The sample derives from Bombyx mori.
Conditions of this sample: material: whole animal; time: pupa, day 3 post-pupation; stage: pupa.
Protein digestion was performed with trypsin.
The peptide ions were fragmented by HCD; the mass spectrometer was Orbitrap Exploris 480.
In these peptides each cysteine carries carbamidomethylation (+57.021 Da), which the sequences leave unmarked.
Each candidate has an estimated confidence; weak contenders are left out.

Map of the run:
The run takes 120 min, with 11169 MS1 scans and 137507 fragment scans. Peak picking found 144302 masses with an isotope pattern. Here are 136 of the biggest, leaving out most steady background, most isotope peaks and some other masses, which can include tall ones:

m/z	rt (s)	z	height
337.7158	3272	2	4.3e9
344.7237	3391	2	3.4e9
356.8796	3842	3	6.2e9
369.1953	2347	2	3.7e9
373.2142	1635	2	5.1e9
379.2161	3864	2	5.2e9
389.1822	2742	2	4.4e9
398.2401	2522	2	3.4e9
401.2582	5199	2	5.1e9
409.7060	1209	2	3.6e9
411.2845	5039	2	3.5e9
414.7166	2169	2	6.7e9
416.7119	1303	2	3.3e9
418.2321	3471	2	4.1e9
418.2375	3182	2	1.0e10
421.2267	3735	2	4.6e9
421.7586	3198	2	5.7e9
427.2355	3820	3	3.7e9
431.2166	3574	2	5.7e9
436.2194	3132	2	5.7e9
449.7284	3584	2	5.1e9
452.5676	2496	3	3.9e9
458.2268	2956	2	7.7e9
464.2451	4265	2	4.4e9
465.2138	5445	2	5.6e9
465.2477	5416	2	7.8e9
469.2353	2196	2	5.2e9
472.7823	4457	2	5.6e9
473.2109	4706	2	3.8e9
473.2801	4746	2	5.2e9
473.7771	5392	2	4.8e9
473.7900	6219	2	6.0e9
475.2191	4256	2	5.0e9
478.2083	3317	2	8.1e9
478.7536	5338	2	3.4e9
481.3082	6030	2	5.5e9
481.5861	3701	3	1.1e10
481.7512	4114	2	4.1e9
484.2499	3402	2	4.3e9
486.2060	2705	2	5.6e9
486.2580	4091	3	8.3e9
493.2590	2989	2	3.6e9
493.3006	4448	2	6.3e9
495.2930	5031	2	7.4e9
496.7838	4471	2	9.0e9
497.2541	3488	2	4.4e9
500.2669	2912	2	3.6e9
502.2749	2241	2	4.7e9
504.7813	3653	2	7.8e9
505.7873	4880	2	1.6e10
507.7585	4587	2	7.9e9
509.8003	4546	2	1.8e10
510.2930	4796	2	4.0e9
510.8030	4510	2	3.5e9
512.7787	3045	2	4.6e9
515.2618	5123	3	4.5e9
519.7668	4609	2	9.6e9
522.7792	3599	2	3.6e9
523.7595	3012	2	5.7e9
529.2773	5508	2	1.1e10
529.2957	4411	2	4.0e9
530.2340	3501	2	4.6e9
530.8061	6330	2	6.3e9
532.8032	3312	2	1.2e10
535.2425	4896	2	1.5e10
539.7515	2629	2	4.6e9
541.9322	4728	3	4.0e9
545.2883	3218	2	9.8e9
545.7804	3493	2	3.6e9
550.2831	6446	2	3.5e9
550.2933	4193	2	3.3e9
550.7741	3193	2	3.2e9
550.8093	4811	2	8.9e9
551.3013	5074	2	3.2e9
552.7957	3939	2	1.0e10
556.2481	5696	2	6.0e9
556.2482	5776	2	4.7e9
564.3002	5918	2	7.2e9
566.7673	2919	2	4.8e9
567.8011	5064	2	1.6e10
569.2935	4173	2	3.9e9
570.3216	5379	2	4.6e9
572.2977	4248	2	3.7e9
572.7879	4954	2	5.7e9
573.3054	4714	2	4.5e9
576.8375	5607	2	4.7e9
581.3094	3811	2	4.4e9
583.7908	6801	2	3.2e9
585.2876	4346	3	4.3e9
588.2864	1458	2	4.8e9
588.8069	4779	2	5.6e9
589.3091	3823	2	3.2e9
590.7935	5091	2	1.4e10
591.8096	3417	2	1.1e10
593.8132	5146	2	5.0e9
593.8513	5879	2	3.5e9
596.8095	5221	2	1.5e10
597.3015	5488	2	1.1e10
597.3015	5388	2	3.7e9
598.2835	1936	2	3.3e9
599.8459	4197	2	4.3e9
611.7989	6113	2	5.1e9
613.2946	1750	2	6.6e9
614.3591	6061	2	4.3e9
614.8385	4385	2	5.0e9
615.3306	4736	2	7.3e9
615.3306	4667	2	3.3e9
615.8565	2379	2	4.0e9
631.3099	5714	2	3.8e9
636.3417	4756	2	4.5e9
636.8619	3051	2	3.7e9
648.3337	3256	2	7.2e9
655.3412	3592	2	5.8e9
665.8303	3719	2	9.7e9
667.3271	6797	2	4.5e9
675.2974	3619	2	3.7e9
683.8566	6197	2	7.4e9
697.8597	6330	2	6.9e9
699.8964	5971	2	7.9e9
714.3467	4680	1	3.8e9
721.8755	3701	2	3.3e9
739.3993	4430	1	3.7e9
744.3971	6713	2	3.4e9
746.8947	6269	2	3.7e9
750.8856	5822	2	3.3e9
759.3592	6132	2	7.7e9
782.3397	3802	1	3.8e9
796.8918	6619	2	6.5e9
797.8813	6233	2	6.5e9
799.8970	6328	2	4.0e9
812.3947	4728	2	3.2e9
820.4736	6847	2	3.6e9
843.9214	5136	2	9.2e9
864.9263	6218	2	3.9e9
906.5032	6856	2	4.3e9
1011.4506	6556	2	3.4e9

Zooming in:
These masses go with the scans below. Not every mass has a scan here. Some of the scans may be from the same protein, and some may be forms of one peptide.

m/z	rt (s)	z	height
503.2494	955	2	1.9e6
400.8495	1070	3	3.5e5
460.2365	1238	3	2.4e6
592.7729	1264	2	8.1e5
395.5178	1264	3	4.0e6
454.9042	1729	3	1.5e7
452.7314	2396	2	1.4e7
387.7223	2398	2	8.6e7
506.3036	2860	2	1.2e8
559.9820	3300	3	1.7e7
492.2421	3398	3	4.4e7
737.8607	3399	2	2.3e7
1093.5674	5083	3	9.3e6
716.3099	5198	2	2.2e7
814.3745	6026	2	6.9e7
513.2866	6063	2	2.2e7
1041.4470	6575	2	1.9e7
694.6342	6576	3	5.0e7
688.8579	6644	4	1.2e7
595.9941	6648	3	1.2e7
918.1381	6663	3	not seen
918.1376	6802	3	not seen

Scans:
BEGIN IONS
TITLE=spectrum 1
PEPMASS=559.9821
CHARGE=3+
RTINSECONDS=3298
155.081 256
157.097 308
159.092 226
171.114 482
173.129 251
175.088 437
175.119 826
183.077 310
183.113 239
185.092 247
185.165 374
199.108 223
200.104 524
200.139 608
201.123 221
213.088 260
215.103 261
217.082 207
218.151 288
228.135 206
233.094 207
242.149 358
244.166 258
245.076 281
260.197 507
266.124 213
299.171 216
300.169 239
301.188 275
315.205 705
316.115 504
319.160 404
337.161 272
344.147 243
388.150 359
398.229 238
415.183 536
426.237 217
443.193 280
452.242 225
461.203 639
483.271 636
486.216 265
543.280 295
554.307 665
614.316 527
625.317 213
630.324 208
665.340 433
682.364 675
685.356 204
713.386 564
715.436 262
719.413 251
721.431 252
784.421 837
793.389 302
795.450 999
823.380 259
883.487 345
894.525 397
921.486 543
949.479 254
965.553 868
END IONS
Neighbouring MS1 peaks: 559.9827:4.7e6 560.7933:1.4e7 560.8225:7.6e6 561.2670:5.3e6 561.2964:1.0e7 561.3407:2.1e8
Best hit: AKVDEAVAVLQAHQAK
Match probability: 99%
Other candidates: none
Explained peaks: y7 = 795.450; y9 = 965.553; b8 = 784.421; y6 = 682.364; y5 = 554.307; y4 = 483.271; b2 = 200.139; b7 = 713.386; int. VDEA = 415.183; b6 = 614.316; int. DEA = 316.115; y6-NH3 = 665.340; y8 = 894.525; int. AVA = 242.149; b9 = 883.487; b5 = 543.280; y2 = 218.151; int. QAH = 337.161; int. VDE = 344.147; b2-NH3 = 183.113; y7 2+ = 398.229; b4-NH3 2+ = 199.108; y2-NH3 = 201.123

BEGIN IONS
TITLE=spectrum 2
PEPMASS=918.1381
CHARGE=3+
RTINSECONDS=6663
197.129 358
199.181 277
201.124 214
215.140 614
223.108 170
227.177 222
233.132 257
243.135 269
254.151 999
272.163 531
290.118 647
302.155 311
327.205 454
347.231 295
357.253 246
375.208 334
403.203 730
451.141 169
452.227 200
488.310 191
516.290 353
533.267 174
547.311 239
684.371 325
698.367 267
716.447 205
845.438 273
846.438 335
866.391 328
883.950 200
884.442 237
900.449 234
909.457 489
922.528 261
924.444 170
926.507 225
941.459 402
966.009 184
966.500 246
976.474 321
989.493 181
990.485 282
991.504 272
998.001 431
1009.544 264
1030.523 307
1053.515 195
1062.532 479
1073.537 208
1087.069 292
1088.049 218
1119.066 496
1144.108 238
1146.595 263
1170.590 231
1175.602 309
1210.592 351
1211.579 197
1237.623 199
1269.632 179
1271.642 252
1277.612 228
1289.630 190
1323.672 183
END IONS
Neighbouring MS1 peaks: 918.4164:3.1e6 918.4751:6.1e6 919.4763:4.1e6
Best hit: ITGMLLEIDNSELLHM[+15.9949]LEHAESLK
Match probability: 99%
Other candidates: none
Explained peaks: b3-H2O = 254.151; b4 = 403.203; int. TGM = 290.118; b2 = 215.140; b3 = 272.163; y19 2+ = 1119.066; y16-CH4SO 2+ = 909.457; y18 2+ = 1062.532; y17 2+ = 998.001; y16 2+ = 941.459; b2-H2O = 197.129; b5 = 516.290; y10 = 1210.592; a4 = 375.208; y6 = 684.371; int. GML = 302.155; y20 2+ = 1175.602; y18-CH4SO 2+ = 1030.523; y3 = 347.231; y19-CH4SO 2+ = 1087.069; int. LL-CO = 199.181; int. LE = 243.135; y10-CH4SO = 1146.595; y5 = 547.311; b11-NH3 = 1170.590; y8 = 926.507; int. LL = 227.177; int. SL = 201.124; y9 = 1073.537; y15 2+ = 883.950; y18-H2O 2+ = 1053.515; y11 = 1323.672; y17-NH3 2+ = 989.493; y22 2+ = 1269.632
Probable co-eluting peptide: HHWYLEPSMYESDVMFFVYNR/3 at m/z 917.41, with y3 = 452.227; y5 = 698.367; y6 = 845.438; y7 = 976.474; y10 = 1277.612

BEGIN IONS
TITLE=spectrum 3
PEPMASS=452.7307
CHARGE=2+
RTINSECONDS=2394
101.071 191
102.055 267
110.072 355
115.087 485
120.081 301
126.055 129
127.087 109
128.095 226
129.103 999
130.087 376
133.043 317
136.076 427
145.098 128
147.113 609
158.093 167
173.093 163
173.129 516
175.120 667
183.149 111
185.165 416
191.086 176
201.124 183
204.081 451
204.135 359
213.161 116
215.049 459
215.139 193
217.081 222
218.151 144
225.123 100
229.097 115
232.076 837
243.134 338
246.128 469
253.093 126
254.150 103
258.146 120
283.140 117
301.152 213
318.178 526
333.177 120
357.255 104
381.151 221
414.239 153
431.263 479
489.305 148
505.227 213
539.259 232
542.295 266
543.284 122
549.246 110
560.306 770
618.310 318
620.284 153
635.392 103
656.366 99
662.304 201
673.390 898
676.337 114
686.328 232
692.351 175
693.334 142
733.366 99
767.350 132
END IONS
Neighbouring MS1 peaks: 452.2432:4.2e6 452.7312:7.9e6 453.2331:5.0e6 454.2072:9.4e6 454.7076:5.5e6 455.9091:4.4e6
Best hit: ACIELNGK
Match probability: 99%
Other candidates: none
Explained peaks: y1-H2O = 129.103; y6 = 673.390; b2 = 232.076; y5 = 560.306; y1 = 147.113; y3 = 318.178; y4 = 431.263; a2 = 204.081; y1-NH3 = 130.087; y2 = 204.135; imm C(cam) = 133.043; imm E = 102.055; y5-H2O = 542.295; y3-NH3 = 301.152; y4-NH3 = 414.239; y5-NH3 = 543.284; y6-NH3 = 656.366

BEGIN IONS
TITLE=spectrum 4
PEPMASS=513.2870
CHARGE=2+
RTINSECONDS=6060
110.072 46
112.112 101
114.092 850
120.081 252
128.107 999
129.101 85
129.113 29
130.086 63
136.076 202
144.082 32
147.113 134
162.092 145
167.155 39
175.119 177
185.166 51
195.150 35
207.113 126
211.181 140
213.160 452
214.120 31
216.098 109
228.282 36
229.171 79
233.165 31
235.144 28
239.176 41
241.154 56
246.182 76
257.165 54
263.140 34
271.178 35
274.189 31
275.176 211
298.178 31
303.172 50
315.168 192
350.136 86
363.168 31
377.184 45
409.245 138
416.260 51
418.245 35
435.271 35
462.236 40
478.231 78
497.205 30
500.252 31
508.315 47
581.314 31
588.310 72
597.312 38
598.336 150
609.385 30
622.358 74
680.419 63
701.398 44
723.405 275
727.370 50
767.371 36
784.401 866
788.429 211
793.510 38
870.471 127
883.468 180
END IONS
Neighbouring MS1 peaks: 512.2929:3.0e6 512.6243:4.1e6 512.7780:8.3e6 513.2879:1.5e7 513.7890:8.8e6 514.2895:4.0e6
Best hit: [+42.0106]-LFTNVYVK
Match probability: 90%
Other candidates: none
Explained peaks: a1 = 128.107; y6 = 723.405; imm F = 120.081; a2 = 275.176; imm Y = 136.076; int. TNV = 315.168; y3 = 409.245; y1 = 147.113; y7 = 870.471; y1-H2O = 129.101; int. TNVY = 478.231; y2 = 246.182; y5 = 622.358; y1-NH3 = 130.086; b2 = 303.172; y4 = 508.315; int. NVY = 377.184; int. FTNV = 462.236; b4-H2O = 500.252; int. FTN = 363.168; a1 isotope = 129.113

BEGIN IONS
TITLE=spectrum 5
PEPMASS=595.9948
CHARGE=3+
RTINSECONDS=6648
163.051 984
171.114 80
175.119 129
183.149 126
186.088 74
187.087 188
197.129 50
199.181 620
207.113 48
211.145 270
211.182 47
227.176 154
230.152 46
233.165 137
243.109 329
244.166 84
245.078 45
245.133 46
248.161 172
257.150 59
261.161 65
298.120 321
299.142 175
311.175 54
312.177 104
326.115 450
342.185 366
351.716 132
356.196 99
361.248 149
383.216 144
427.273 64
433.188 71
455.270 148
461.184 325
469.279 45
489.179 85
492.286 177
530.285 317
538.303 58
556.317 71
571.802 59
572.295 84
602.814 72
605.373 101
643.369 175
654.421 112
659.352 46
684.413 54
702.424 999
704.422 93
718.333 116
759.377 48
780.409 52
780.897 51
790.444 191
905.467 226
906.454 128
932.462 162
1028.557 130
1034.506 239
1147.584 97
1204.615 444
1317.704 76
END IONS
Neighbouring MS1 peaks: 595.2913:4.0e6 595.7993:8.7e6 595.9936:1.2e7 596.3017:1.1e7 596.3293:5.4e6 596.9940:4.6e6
Best hit: LLGGQIGLEDFIFAHR
Match probability: 99%
Other candidates: none
Explained peaks: a2 = 199.181; y10 = 1204.615; int. GGQ = 243.109; y4 = 530.285; y8 = 1034.506; y7 = 905.467; y6 = 790.444; y5 = 643.369; b2 = 227.176; y3 = 383.216; y1 = 175.119; y2 = 312.177; int. LGGQ = 356.196; y9 = 1147.584; y11 = 1317.704; y10 2+ = 602.814; y14 2+ = 780.409; y11 2+ = 659.352; b5 = 469.279

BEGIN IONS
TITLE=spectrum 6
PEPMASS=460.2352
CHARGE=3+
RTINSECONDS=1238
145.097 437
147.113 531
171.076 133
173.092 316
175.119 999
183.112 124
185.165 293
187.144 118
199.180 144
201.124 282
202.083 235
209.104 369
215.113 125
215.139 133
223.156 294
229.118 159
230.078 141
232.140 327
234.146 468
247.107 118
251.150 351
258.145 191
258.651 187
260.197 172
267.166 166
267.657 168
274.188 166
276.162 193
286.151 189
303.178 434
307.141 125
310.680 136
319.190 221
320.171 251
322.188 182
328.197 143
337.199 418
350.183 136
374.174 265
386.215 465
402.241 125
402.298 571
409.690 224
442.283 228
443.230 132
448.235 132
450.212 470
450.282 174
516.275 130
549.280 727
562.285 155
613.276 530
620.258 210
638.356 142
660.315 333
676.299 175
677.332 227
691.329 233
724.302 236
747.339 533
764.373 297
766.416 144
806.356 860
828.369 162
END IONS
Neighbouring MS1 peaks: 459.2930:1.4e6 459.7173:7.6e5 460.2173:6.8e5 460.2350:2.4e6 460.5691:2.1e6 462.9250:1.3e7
Best hit: KAHLTSQYM[+15.9949]QR
Match probability: 99%
Other candidates: none
Explained peaks: y1 = 175.119; y4-CH4SO = 549.280; y4 = 613.276; y3 = 450.212; y3-CH4SO = 386.215; y2 = 303.178; b3 = 337.199; y6-CH4SO = 764.373; b3-NH3 = 320.171; y5-NH3 = 724.302; y5-CH4SO = 677.332; b3-H2O = 319.190; y2-NH3 = 286.151; int. AHL = 322.188; b4 = 450.282; b5-NH3 2+ = 267.657; b5-H2O 2+ = 267.166; y6 = 828.369; b7 = 766.416; b6 = 638.356; b6-H2O 2+ = 310.680; y4 2+ = 307.141; b2-NH3 = 183.112

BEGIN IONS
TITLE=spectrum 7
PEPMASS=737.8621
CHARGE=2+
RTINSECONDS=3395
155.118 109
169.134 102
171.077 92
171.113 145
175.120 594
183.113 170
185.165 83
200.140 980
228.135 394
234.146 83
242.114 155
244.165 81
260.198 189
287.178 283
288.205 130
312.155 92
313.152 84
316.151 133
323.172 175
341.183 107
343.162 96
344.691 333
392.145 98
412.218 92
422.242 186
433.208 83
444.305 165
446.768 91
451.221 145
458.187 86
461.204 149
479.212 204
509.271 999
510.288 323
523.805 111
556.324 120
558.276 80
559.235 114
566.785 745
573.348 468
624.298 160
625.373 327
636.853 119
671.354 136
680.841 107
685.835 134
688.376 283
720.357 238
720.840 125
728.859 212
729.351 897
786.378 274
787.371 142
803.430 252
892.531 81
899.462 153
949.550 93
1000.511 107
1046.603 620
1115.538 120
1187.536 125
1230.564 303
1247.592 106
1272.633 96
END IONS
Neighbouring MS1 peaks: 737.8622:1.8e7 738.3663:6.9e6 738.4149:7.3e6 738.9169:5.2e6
Best hit: NLDDTIDDERLR
Match probability: 99%
Other candidates: none
Explained peaks: y8 2+ = 509.271; a2 = 200.140; p-NH3 2+ = 729.351; y9 2+ = 566.785; y1 = 175.120; y4 = 573.348; b2 = 228.135; y10-NH3 = 1230.564; y5 = 688.376; y6-NH3 = 786.378; p-H2O 2+ = 728.859; y3 = 444.305; y10 2+ = 624.298; y7-NH3 = 899.462; y5-NH3 = 671.354; y2 = 288.205; y4-NH3 = 556.324; y9-NH3 = 1115.538; b5 = 559.235; y8-NH3 = 1000.511; y11 2+ = 680.841; y10 = 1247.592; b3 = 343.162; b4 = 458.187; y9-NH3 2+ = 558.276

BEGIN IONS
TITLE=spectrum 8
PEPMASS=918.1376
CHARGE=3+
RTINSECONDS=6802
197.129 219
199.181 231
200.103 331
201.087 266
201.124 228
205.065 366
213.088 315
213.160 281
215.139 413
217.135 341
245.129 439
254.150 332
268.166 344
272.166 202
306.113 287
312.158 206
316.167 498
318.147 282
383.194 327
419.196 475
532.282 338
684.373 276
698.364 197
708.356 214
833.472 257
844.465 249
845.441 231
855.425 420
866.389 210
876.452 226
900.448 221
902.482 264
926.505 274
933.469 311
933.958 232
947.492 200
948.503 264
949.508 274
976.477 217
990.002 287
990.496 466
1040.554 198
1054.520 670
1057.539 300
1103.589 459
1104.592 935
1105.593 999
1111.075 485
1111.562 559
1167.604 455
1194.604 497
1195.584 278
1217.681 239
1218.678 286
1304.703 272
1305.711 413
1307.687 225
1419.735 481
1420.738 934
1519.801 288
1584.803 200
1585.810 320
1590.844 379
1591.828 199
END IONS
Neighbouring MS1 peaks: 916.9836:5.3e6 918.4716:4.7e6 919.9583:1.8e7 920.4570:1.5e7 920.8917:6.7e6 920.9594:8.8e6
Same precursor as scan 2, but 2 min later. A modification may sit on another residue here, which would move the fragments between the two sites. The peaks in common include that scan's b2, y6 and y8.
Best hit: ITGM[+15.9949]LLEIDNSELLHMLEHAESLK
Match probability: 99%
Other candidates: none
Explained peaks: y12 = 1420.738; y18 2+ = 1054.520; y10 = 1194.604; y19 2+ = 1111.075; b4 = 419.196; y17 2+ isotope = 990.496; y20 2+ = 1167.604; b2 = 215.139; b5 = 532.282; b3-H2O = 254.150; y16 2+ = 933.469; y9 = 1057.539; int. TGM[+15.9949] = 306.113; y17 2+ = 990.002; y6 = 684.373; y8 = 926.505; y11 = 1307.687; b2-H2O = 197.129

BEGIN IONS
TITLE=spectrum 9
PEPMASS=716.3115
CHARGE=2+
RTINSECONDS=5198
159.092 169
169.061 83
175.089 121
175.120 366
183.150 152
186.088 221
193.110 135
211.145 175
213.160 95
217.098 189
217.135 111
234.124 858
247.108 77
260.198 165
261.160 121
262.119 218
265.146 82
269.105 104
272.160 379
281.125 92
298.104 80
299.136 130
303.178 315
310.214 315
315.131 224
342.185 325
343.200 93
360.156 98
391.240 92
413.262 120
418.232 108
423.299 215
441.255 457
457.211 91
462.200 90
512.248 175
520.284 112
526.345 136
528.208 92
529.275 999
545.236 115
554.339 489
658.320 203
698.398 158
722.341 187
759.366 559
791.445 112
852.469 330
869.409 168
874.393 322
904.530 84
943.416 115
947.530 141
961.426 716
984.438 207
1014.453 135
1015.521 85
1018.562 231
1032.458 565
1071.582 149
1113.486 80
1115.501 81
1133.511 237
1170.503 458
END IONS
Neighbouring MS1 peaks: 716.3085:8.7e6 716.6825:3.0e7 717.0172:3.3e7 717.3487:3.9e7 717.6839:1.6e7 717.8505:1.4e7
Best hit: NFGEDFSDEMLK
Match probability: 99%
Other candidates: none
Explained peaks: a2 = 234.124; y10 = 1170.503; b2 = 262.119; y8 = 984.438; y6 = 722.341; y7 = 869.409; y2 = 260.198; y4 = 520.284; y3 = 391.240; y9 = 1113.486
Probable co-eluting peptide: MPIVIPSNYTASDTEPEQR/3 at m/z 716.68, with y1 = 175.120; y2 = 303.178; b3 = 342.185; b4 = 441.255; y4 = 529.275; b5 = 554.339; y5 = 658.320; y6 = 759.366; b8 = 852.469; y7 = 874.393; y8 = 961.426; y9 = 1032.458; y10 = 1133.511

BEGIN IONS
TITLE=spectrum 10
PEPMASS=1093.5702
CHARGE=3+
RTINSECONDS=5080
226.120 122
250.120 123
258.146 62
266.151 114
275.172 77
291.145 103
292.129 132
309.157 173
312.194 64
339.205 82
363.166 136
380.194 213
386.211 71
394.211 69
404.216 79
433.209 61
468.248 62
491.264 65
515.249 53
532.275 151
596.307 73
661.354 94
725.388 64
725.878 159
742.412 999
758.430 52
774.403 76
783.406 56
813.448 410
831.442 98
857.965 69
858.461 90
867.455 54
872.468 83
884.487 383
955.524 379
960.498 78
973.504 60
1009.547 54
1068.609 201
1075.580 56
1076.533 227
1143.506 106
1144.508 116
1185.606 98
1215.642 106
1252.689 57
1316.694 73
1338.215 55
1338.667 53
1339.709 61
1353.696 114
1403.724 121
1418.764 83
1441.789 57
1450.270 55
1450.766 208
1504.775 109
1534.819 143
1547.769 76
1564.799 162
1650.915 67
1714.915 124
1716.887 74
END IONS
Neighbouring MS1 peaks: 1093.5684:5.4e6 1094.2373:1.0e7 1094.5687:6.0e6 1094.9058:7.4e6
Best hit: NPPAPQPAVHIQGQEPLTSTM[+15.9949]LAAAPLQEQK
Match probability: 99%
Other candidates: none
Explained peaks: y6 = 742.412; y7 = 813.448; y8 = 884.487; y9 = 955.524; b4 = 380.194; y10 = 1068.609; b3 = 309.157; b15 = 1564.799; y4 = 532.275; b4-NH3 = 363.166; b3-NH3 = 292.129; y16 = 1714.915; int. PQ = 226.120; y13 = 1403.724; int. PPA = 266.151; y14 = 1504.775; y11 = 1215.642; b3-H2O = 291.145; y16 2+ isotope = 858.461; b9 = 872.468; int. PLQ = 339.205; y3 = 404.216; y2 = 275.172; b15-NH3 = 1547.769; y12 = 1316.694; int. PLQEQ = 596.307; y16 2+ = 857.965; int. PAPQ = 394.211; y16-CH4SO = 1650.915; int. PPAPQ = 491.264; int. PLT = 312.194; y6-NH3 = 725.388; y2-NH3 = 258.146; int. QEPL = 468.248; b19-NH3 2+ = 973.504; y12-CH4SO = 1252.689; y27 2+ = 1450.270; y8-NH3 = 867.455; y4-NH3 = 515.249

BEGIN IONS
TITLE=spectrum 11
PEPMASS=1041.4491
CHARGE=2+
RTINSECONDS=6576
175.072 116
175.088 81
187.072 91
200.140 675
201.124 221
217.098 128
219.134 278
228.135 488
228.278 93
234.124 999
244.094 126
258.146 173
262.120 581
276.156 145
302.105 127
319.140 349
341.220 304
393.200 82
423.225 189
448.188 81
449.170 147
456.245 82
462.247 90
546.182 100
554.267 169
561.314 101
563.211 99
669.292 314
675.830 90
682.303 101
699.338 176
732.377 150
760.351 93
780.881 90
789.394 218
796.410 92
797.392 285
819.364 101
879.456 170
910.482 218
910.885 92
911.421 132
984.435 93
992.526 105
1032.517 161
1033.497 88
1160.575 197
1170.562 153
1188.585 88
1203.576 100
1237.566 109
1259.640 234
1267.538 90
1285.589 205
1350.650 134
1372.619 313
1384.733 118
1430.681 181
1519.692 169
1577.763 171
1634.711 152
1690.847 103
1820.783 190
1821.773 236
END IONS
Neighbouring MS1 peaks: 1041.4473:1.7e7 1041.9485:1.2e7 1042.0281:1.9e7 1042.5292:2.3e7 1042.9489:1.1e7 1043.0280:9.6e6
Compared with scan 9, the neutral mass is about 650.28 Da heavier. Recurring here: scan 9's b2. Shifted by that mass: that scan's y2 to 910.482 (y7 here), y4 to 1170.562 (y9 here), y6 to 1372.619 (y11 here), y7 to 1519.692 (y12 here), y8 to 1634.711 (y13 here).
Best hit: NFGEDFSDEMLKDMFEK
Match probability: 99%
Other candidates: none
Explained peaks: a2 = 234.124; b2 = 262.120; b3 = 319.140; y5 = 669.292; y11 = 1372.619; y6 = 797.392; y15 isotope = 1821.773; y7 = 910.482; y10 = 1285.589; y15 = 1820.783; y3 = 423.225; y2-H2O = 258.146; y4 = 554.267; y12 = 1519.692; y9 = 1170.562; y13 = 1634.711; int. FGED = 449.170; y2 = 276.156; b5-NH3 = 546.182; b5 = 563.211; y12 2+ = 760.351; y16 2+ = 984.435; y15 2+ = 910.885; int. GE = 187.072; b4 = 448.188

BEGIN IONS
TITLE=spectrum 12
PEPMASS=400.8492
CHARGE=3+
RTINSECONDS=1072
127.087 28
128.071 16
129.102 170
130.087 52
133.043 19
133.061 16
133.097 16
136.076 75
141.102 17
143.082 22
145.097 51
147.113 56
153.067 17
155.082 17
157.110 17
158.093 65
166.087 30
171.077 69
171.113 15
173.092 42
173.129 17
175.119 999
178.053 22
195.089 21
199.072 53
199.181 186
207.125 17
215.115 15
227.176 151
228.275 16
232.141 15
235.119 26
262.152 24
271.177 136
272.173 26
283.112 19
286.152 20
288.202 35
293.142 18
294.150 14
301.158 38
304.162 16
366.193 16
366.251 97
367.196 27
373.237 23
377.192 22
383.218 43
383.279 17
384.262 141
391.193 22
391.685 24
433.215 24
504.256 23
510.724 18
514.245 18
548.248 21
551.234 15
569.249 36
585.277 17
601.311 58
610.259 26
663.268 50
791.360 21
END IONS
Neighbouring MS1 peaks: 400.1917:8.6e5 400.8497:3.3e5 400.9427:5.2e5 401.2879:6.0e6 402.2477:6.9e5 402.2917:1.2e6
Best hit: VM[+15.9949]YKDDGNSR
Match probability: 99%
Other candidates: none
Explained peaks: y1 = 175.119; imm Y = 136.076; y1-NH3 = 158.093; y6 = 663.268; y4 = 433.215; y2 = 262.152; y7 = 791.360; y5 = 548.248; y1-H2O = 157.110; y9 2+ = 551.234

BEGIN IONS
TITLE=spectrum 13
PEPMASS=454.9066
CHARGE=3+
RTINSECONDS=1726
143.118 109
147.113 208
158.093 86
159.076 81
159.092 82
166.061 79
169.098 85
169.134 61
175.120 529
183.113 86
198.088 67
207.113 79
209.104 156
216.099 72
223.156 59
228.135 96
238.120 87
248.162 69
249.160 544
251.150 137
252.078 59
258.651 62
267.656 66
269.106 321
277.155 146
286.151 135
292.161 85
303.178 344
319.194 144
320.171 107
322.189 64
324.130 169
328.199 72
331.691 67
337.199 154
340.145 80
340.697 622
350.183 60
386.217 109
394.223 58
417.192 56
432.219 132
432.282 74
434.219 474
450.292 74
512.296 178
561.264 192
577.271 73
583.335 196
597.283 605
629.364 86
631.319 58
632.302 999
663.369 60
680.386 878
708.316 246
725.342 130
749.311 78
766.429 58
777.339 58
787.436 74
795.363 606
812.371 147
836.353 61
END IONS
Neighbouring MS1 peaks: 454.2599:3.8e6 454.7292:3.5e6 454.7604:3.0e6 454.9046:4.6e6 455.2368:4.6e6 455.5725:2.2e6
Against scan 6, this peptide measures about 15.99 Da lighter. Recurring here: that scan's b3, b7, y1 and y2. Moved by the same mass: scan 6's y3 to 434.219, y4 to 597.283, y6 to 812.371.
Best hit: KAHLTSQYMQR
Match probability: 90%
Other candidates: none
Explained peaks: y4 = 597.283; y1 = 175.120; y3 = 434.219; y2 = 303.178; y5-NH3 = 708.316; b3 = 337.199; y6 = 812.371; y2-NH3 = 286.151; y5 = 725.342; b3-NH3 = 320.171; y1-NH3 = 158.093; b2-NH3 = 183.113; b5-NH3 2+ = 267.656; int. AHL = 322.189; b7 = 766.429; y3-NH3 = 417.192

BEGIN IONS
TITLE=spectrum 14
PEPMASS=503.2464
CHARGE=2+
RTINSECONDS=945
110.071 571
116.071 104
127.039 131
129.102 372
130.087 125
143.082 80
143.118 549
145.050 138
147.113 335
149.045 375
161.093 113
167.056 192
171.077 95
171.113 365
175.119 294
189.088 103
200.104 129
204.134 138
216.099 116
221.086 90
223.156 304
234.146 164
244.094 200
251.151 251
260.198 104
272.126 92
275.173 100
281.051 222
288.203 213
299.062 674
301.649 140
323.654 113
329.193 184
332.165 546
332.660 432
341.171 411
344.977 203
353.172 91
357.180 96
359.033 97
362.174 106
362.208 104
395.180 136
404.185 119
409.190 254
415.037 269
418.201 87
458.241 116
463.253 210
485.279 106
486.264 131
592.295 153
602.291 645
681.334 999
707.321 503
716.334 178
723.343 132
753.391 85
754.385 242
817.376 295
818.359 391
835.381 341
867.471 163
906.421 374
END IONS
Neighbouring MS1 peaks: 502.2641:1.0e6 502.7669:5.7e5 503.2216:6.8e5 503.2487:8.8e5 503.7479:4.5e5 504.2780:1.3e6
Best hit: VAQDETGASK
Match probability: 99%
Other candidates: none
Explained peaks: a2 = 143.118; y7 = 707.321; y8-NH3 = 818.359; y9 = 906.421; y1-H2O = 129.102; b2 = 171.113; y8 = 835.381; y1 = 147.113; y8-H2O = 817.376; y8-H2O 2+ = 409.190; y5 = 463.253; y2 = 234.146; y6 = 592.295; y1-NH3 = 130.087; int. GAS = 216.099; y4 = 362.208

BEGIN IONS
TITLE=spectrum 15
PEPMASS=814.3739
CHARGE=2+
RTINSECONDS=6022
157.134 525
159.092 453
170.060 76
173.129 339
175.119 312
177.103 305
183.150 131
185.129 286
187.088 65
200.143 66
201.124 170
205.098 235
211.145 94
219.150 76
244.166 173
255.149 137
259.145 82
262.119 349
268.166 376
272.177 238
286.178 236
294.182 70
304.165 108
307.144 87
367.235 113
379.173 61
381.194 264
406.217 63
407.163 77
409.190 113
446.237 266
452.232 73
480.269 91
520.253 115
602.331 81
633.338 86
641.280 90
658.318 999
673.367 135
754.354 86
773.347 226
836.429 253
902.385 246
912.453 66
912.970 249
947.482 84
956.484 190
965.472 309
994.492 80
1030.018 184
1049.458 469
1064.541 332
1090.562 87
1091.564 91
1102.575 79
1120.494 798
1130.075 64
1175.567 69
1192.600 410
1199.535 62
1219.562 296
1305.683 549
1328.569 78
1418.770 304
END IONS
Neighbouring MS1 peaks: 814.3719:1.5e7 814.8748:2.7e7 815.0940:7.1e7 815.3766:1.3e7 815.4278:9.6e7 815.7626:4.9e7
Best hit: GFGFVAFEDPDAAER
Match probability: 99%
Other candidates: none
Explained peaks: y6 = 658.318; y10 = 1120.494; y9 = 1049.458; b3 = 262.119; y1 = 175.119; a2 = 177.103; y11 = 1219.562; y4 = 446.237; a4 = 381.194; y8 = 902.385; b2 = 205.098; y7 = 773.347; b4 = 409.190; y2 = 304.165; b2-H2O = 187.088
Probable co-eluting peptide: AITVFSPDGHLLQVEYAQEAVR/3 at m/z 815.09, with b2 = 185.129; b3 = 286.178; y5 = 602.331; y6 = 673.367; y7 = 836.429; y8 = 965.472; y9 = 1064.541; y10 = 1192.600; y11 = 1305.683; y12 = 1418.770

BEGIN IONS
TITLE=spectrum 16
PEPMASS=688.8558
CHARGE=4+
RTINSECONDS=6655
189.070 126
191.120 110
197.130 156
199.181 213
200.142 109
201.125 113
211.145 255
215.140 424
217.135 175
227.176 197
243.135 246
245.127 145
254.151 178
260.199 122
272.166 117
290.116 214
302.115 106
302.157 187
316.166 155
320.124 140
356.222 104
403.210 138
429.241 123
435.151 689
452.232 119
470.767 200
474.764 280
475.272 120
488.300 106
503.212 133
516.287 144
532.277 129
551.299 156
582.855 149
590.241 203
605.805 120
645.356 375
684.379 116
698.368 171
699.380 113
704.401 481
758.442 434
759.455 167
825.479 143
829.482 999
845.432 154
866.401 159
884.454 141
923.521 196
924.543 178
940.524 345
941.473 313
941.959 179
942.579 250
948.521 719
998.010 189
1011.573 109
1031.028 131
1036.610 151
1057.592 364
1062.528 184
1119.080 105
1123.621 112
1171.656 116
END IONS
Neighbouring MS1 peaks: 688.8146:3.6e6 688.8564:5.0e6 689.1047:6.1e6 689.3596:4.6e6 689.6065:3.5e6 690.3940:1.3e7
The same neutral mass as scan 2, at another charge and at about the same time. Shared peaks include that scan's b3, b4, b5, y6, y16 2+, y17 2+, y18 2+ and y19 2+.
Best hit: ITGMLLEIDNSELLHM[+15.9949]LEHAESLK
Match probability: 90%
Other candidates: none
Explained peaks: b2 = 215.140; y16 2+ = 941.473; y17 2+ = 998.010; y18 2+ = 1062.528; b3-H2O = 254.151; b2-H2O = 197.130; b5 = 516.287; b4 = 403.210; y2 = 260.199; y10 2+ = 605.805; b3 = 272.166; y6 = 684.379; y19 2+ = 1119.080
Probable co-eluting peptide: HHWYLEPSMYESDVMFFVYNR/4 at m/z 688.31, with y3 = 452.232; y4 = 551.299; y5 = 698.368; b6 = 866.401

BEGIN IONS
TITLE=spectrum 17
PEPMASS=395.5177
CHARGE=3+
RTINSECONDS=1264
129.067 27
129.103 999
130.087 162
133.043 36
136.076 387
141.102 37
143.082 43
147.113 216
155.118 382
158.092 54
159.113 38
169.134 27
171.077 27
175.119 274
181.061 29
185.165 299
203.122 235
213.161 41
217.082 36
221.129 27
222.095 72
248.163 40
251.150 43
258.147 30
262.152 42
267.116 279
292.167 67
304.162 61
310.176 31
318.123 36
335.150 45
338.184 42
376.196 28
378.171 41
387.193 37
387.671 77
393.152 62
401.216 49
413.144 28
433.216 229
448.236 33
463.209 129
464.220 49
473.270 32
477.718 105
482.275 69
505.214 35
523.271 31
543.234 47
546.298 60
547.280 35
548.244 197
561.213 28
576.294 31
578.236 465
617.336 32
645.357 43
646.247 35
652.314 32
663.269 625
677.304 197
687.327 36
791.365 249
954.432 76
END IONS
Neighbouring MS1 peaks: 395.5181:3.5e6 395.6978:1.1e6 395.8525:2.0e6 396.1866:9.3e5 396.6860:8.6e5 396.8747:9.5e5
Against scan 12, this peptide measures about 15.99 Da lighter. Shared peaks include that scan's y1, y2, y4, y5, y6 and y7. Moved by the same mass, divided by the ion's charge: scan 12's y9 2+ to 543.234.
Best hit: VMYKDDGNSR
Match probability: 99%
Other candidates: none
Explained peaks: y6 = 663.269; imm Y = 136.076; y1 = 175.119; y7 = 791.365; a2 = 203.122; y4 = 433.216; y5 = 548.244; y8 2+ = 477.718; y7-NH3 2+ = 387.671; y8 = 954.432; y1-NH3 = 158.092; y9 2+ = 543.234; y2 = 262.152; y6-NH3 = 646.247; y3 = 376.196

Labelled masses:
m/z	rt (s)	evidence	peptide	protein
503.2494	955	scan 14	VAQDETGASK	PAbp
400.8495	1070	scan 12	VM[+15.9949]YKDDGNSR	PAbp
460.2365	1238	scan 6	KAHLTSQYM[+15.9949]QR	PAbp
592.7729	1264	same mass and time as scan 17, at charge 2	VMYKDDGNSR	PAbp
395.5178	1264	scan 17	VMYKDDGNSR	PAbp
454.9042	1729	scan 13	KAHLTSQYMQR	PAbp
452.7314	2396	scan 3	ACIELNGK	PAbp
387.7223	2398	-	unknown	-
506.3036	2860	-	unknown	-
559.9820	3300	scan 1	AKVDEAVAVLQAHQAK	PAbp
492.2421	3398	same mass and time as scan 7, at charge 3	NLDDTIDDERLR	PAbp
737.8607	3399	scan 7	NLDDTIDDERLR	PAbp
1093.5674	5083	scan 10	NPPAPQPAVHIQGQEPLTSTM[+15.9949]LAAAPLQEQK	PAbp
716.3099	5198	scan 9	NFGEDFSDEMLK	PAbp
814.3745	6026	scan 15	GFGFVAFEDPDAAER	PAbp
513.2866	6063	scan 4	[+42.0106]-LFTNVYVK	PAbp
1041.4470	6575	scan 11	NFGEDFSDEMLKDMFEK	PAbp
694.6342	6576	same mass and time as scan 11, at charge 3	NFGEDFSDEMLKDMFEK	PAbp
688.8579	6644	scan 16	ITGMLLEIDNSELLHM[+15.9949]LEHAESLK	PAbp
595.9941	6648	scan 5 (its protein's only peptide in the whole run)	LLGGQIGLEDFIFAHR	RGS-GAIP interacting protein GIPC (Q2F696) (rests on one peptide)
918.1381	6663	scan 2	ITGMLLEIDNSELLHM[+15.9949]LEHAESLK	PAbp
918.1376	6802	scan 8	ITGM[+15.9949]LLEIDNSELLHMLEHAESLK	PAbp

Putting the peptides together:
- Scans 1, 2, 3, 4, 6, 7, 8, 9, 10, 11, 12, 13, 14, 15, 16 and 17: 12 peptides of Polyadenylate-binding protein (PAbp, Q0N2S4). These scans cover residues 121-130, 181-205, 214-246, 293-304, 368-378, 505-535 and 557-596 of its 603 residues.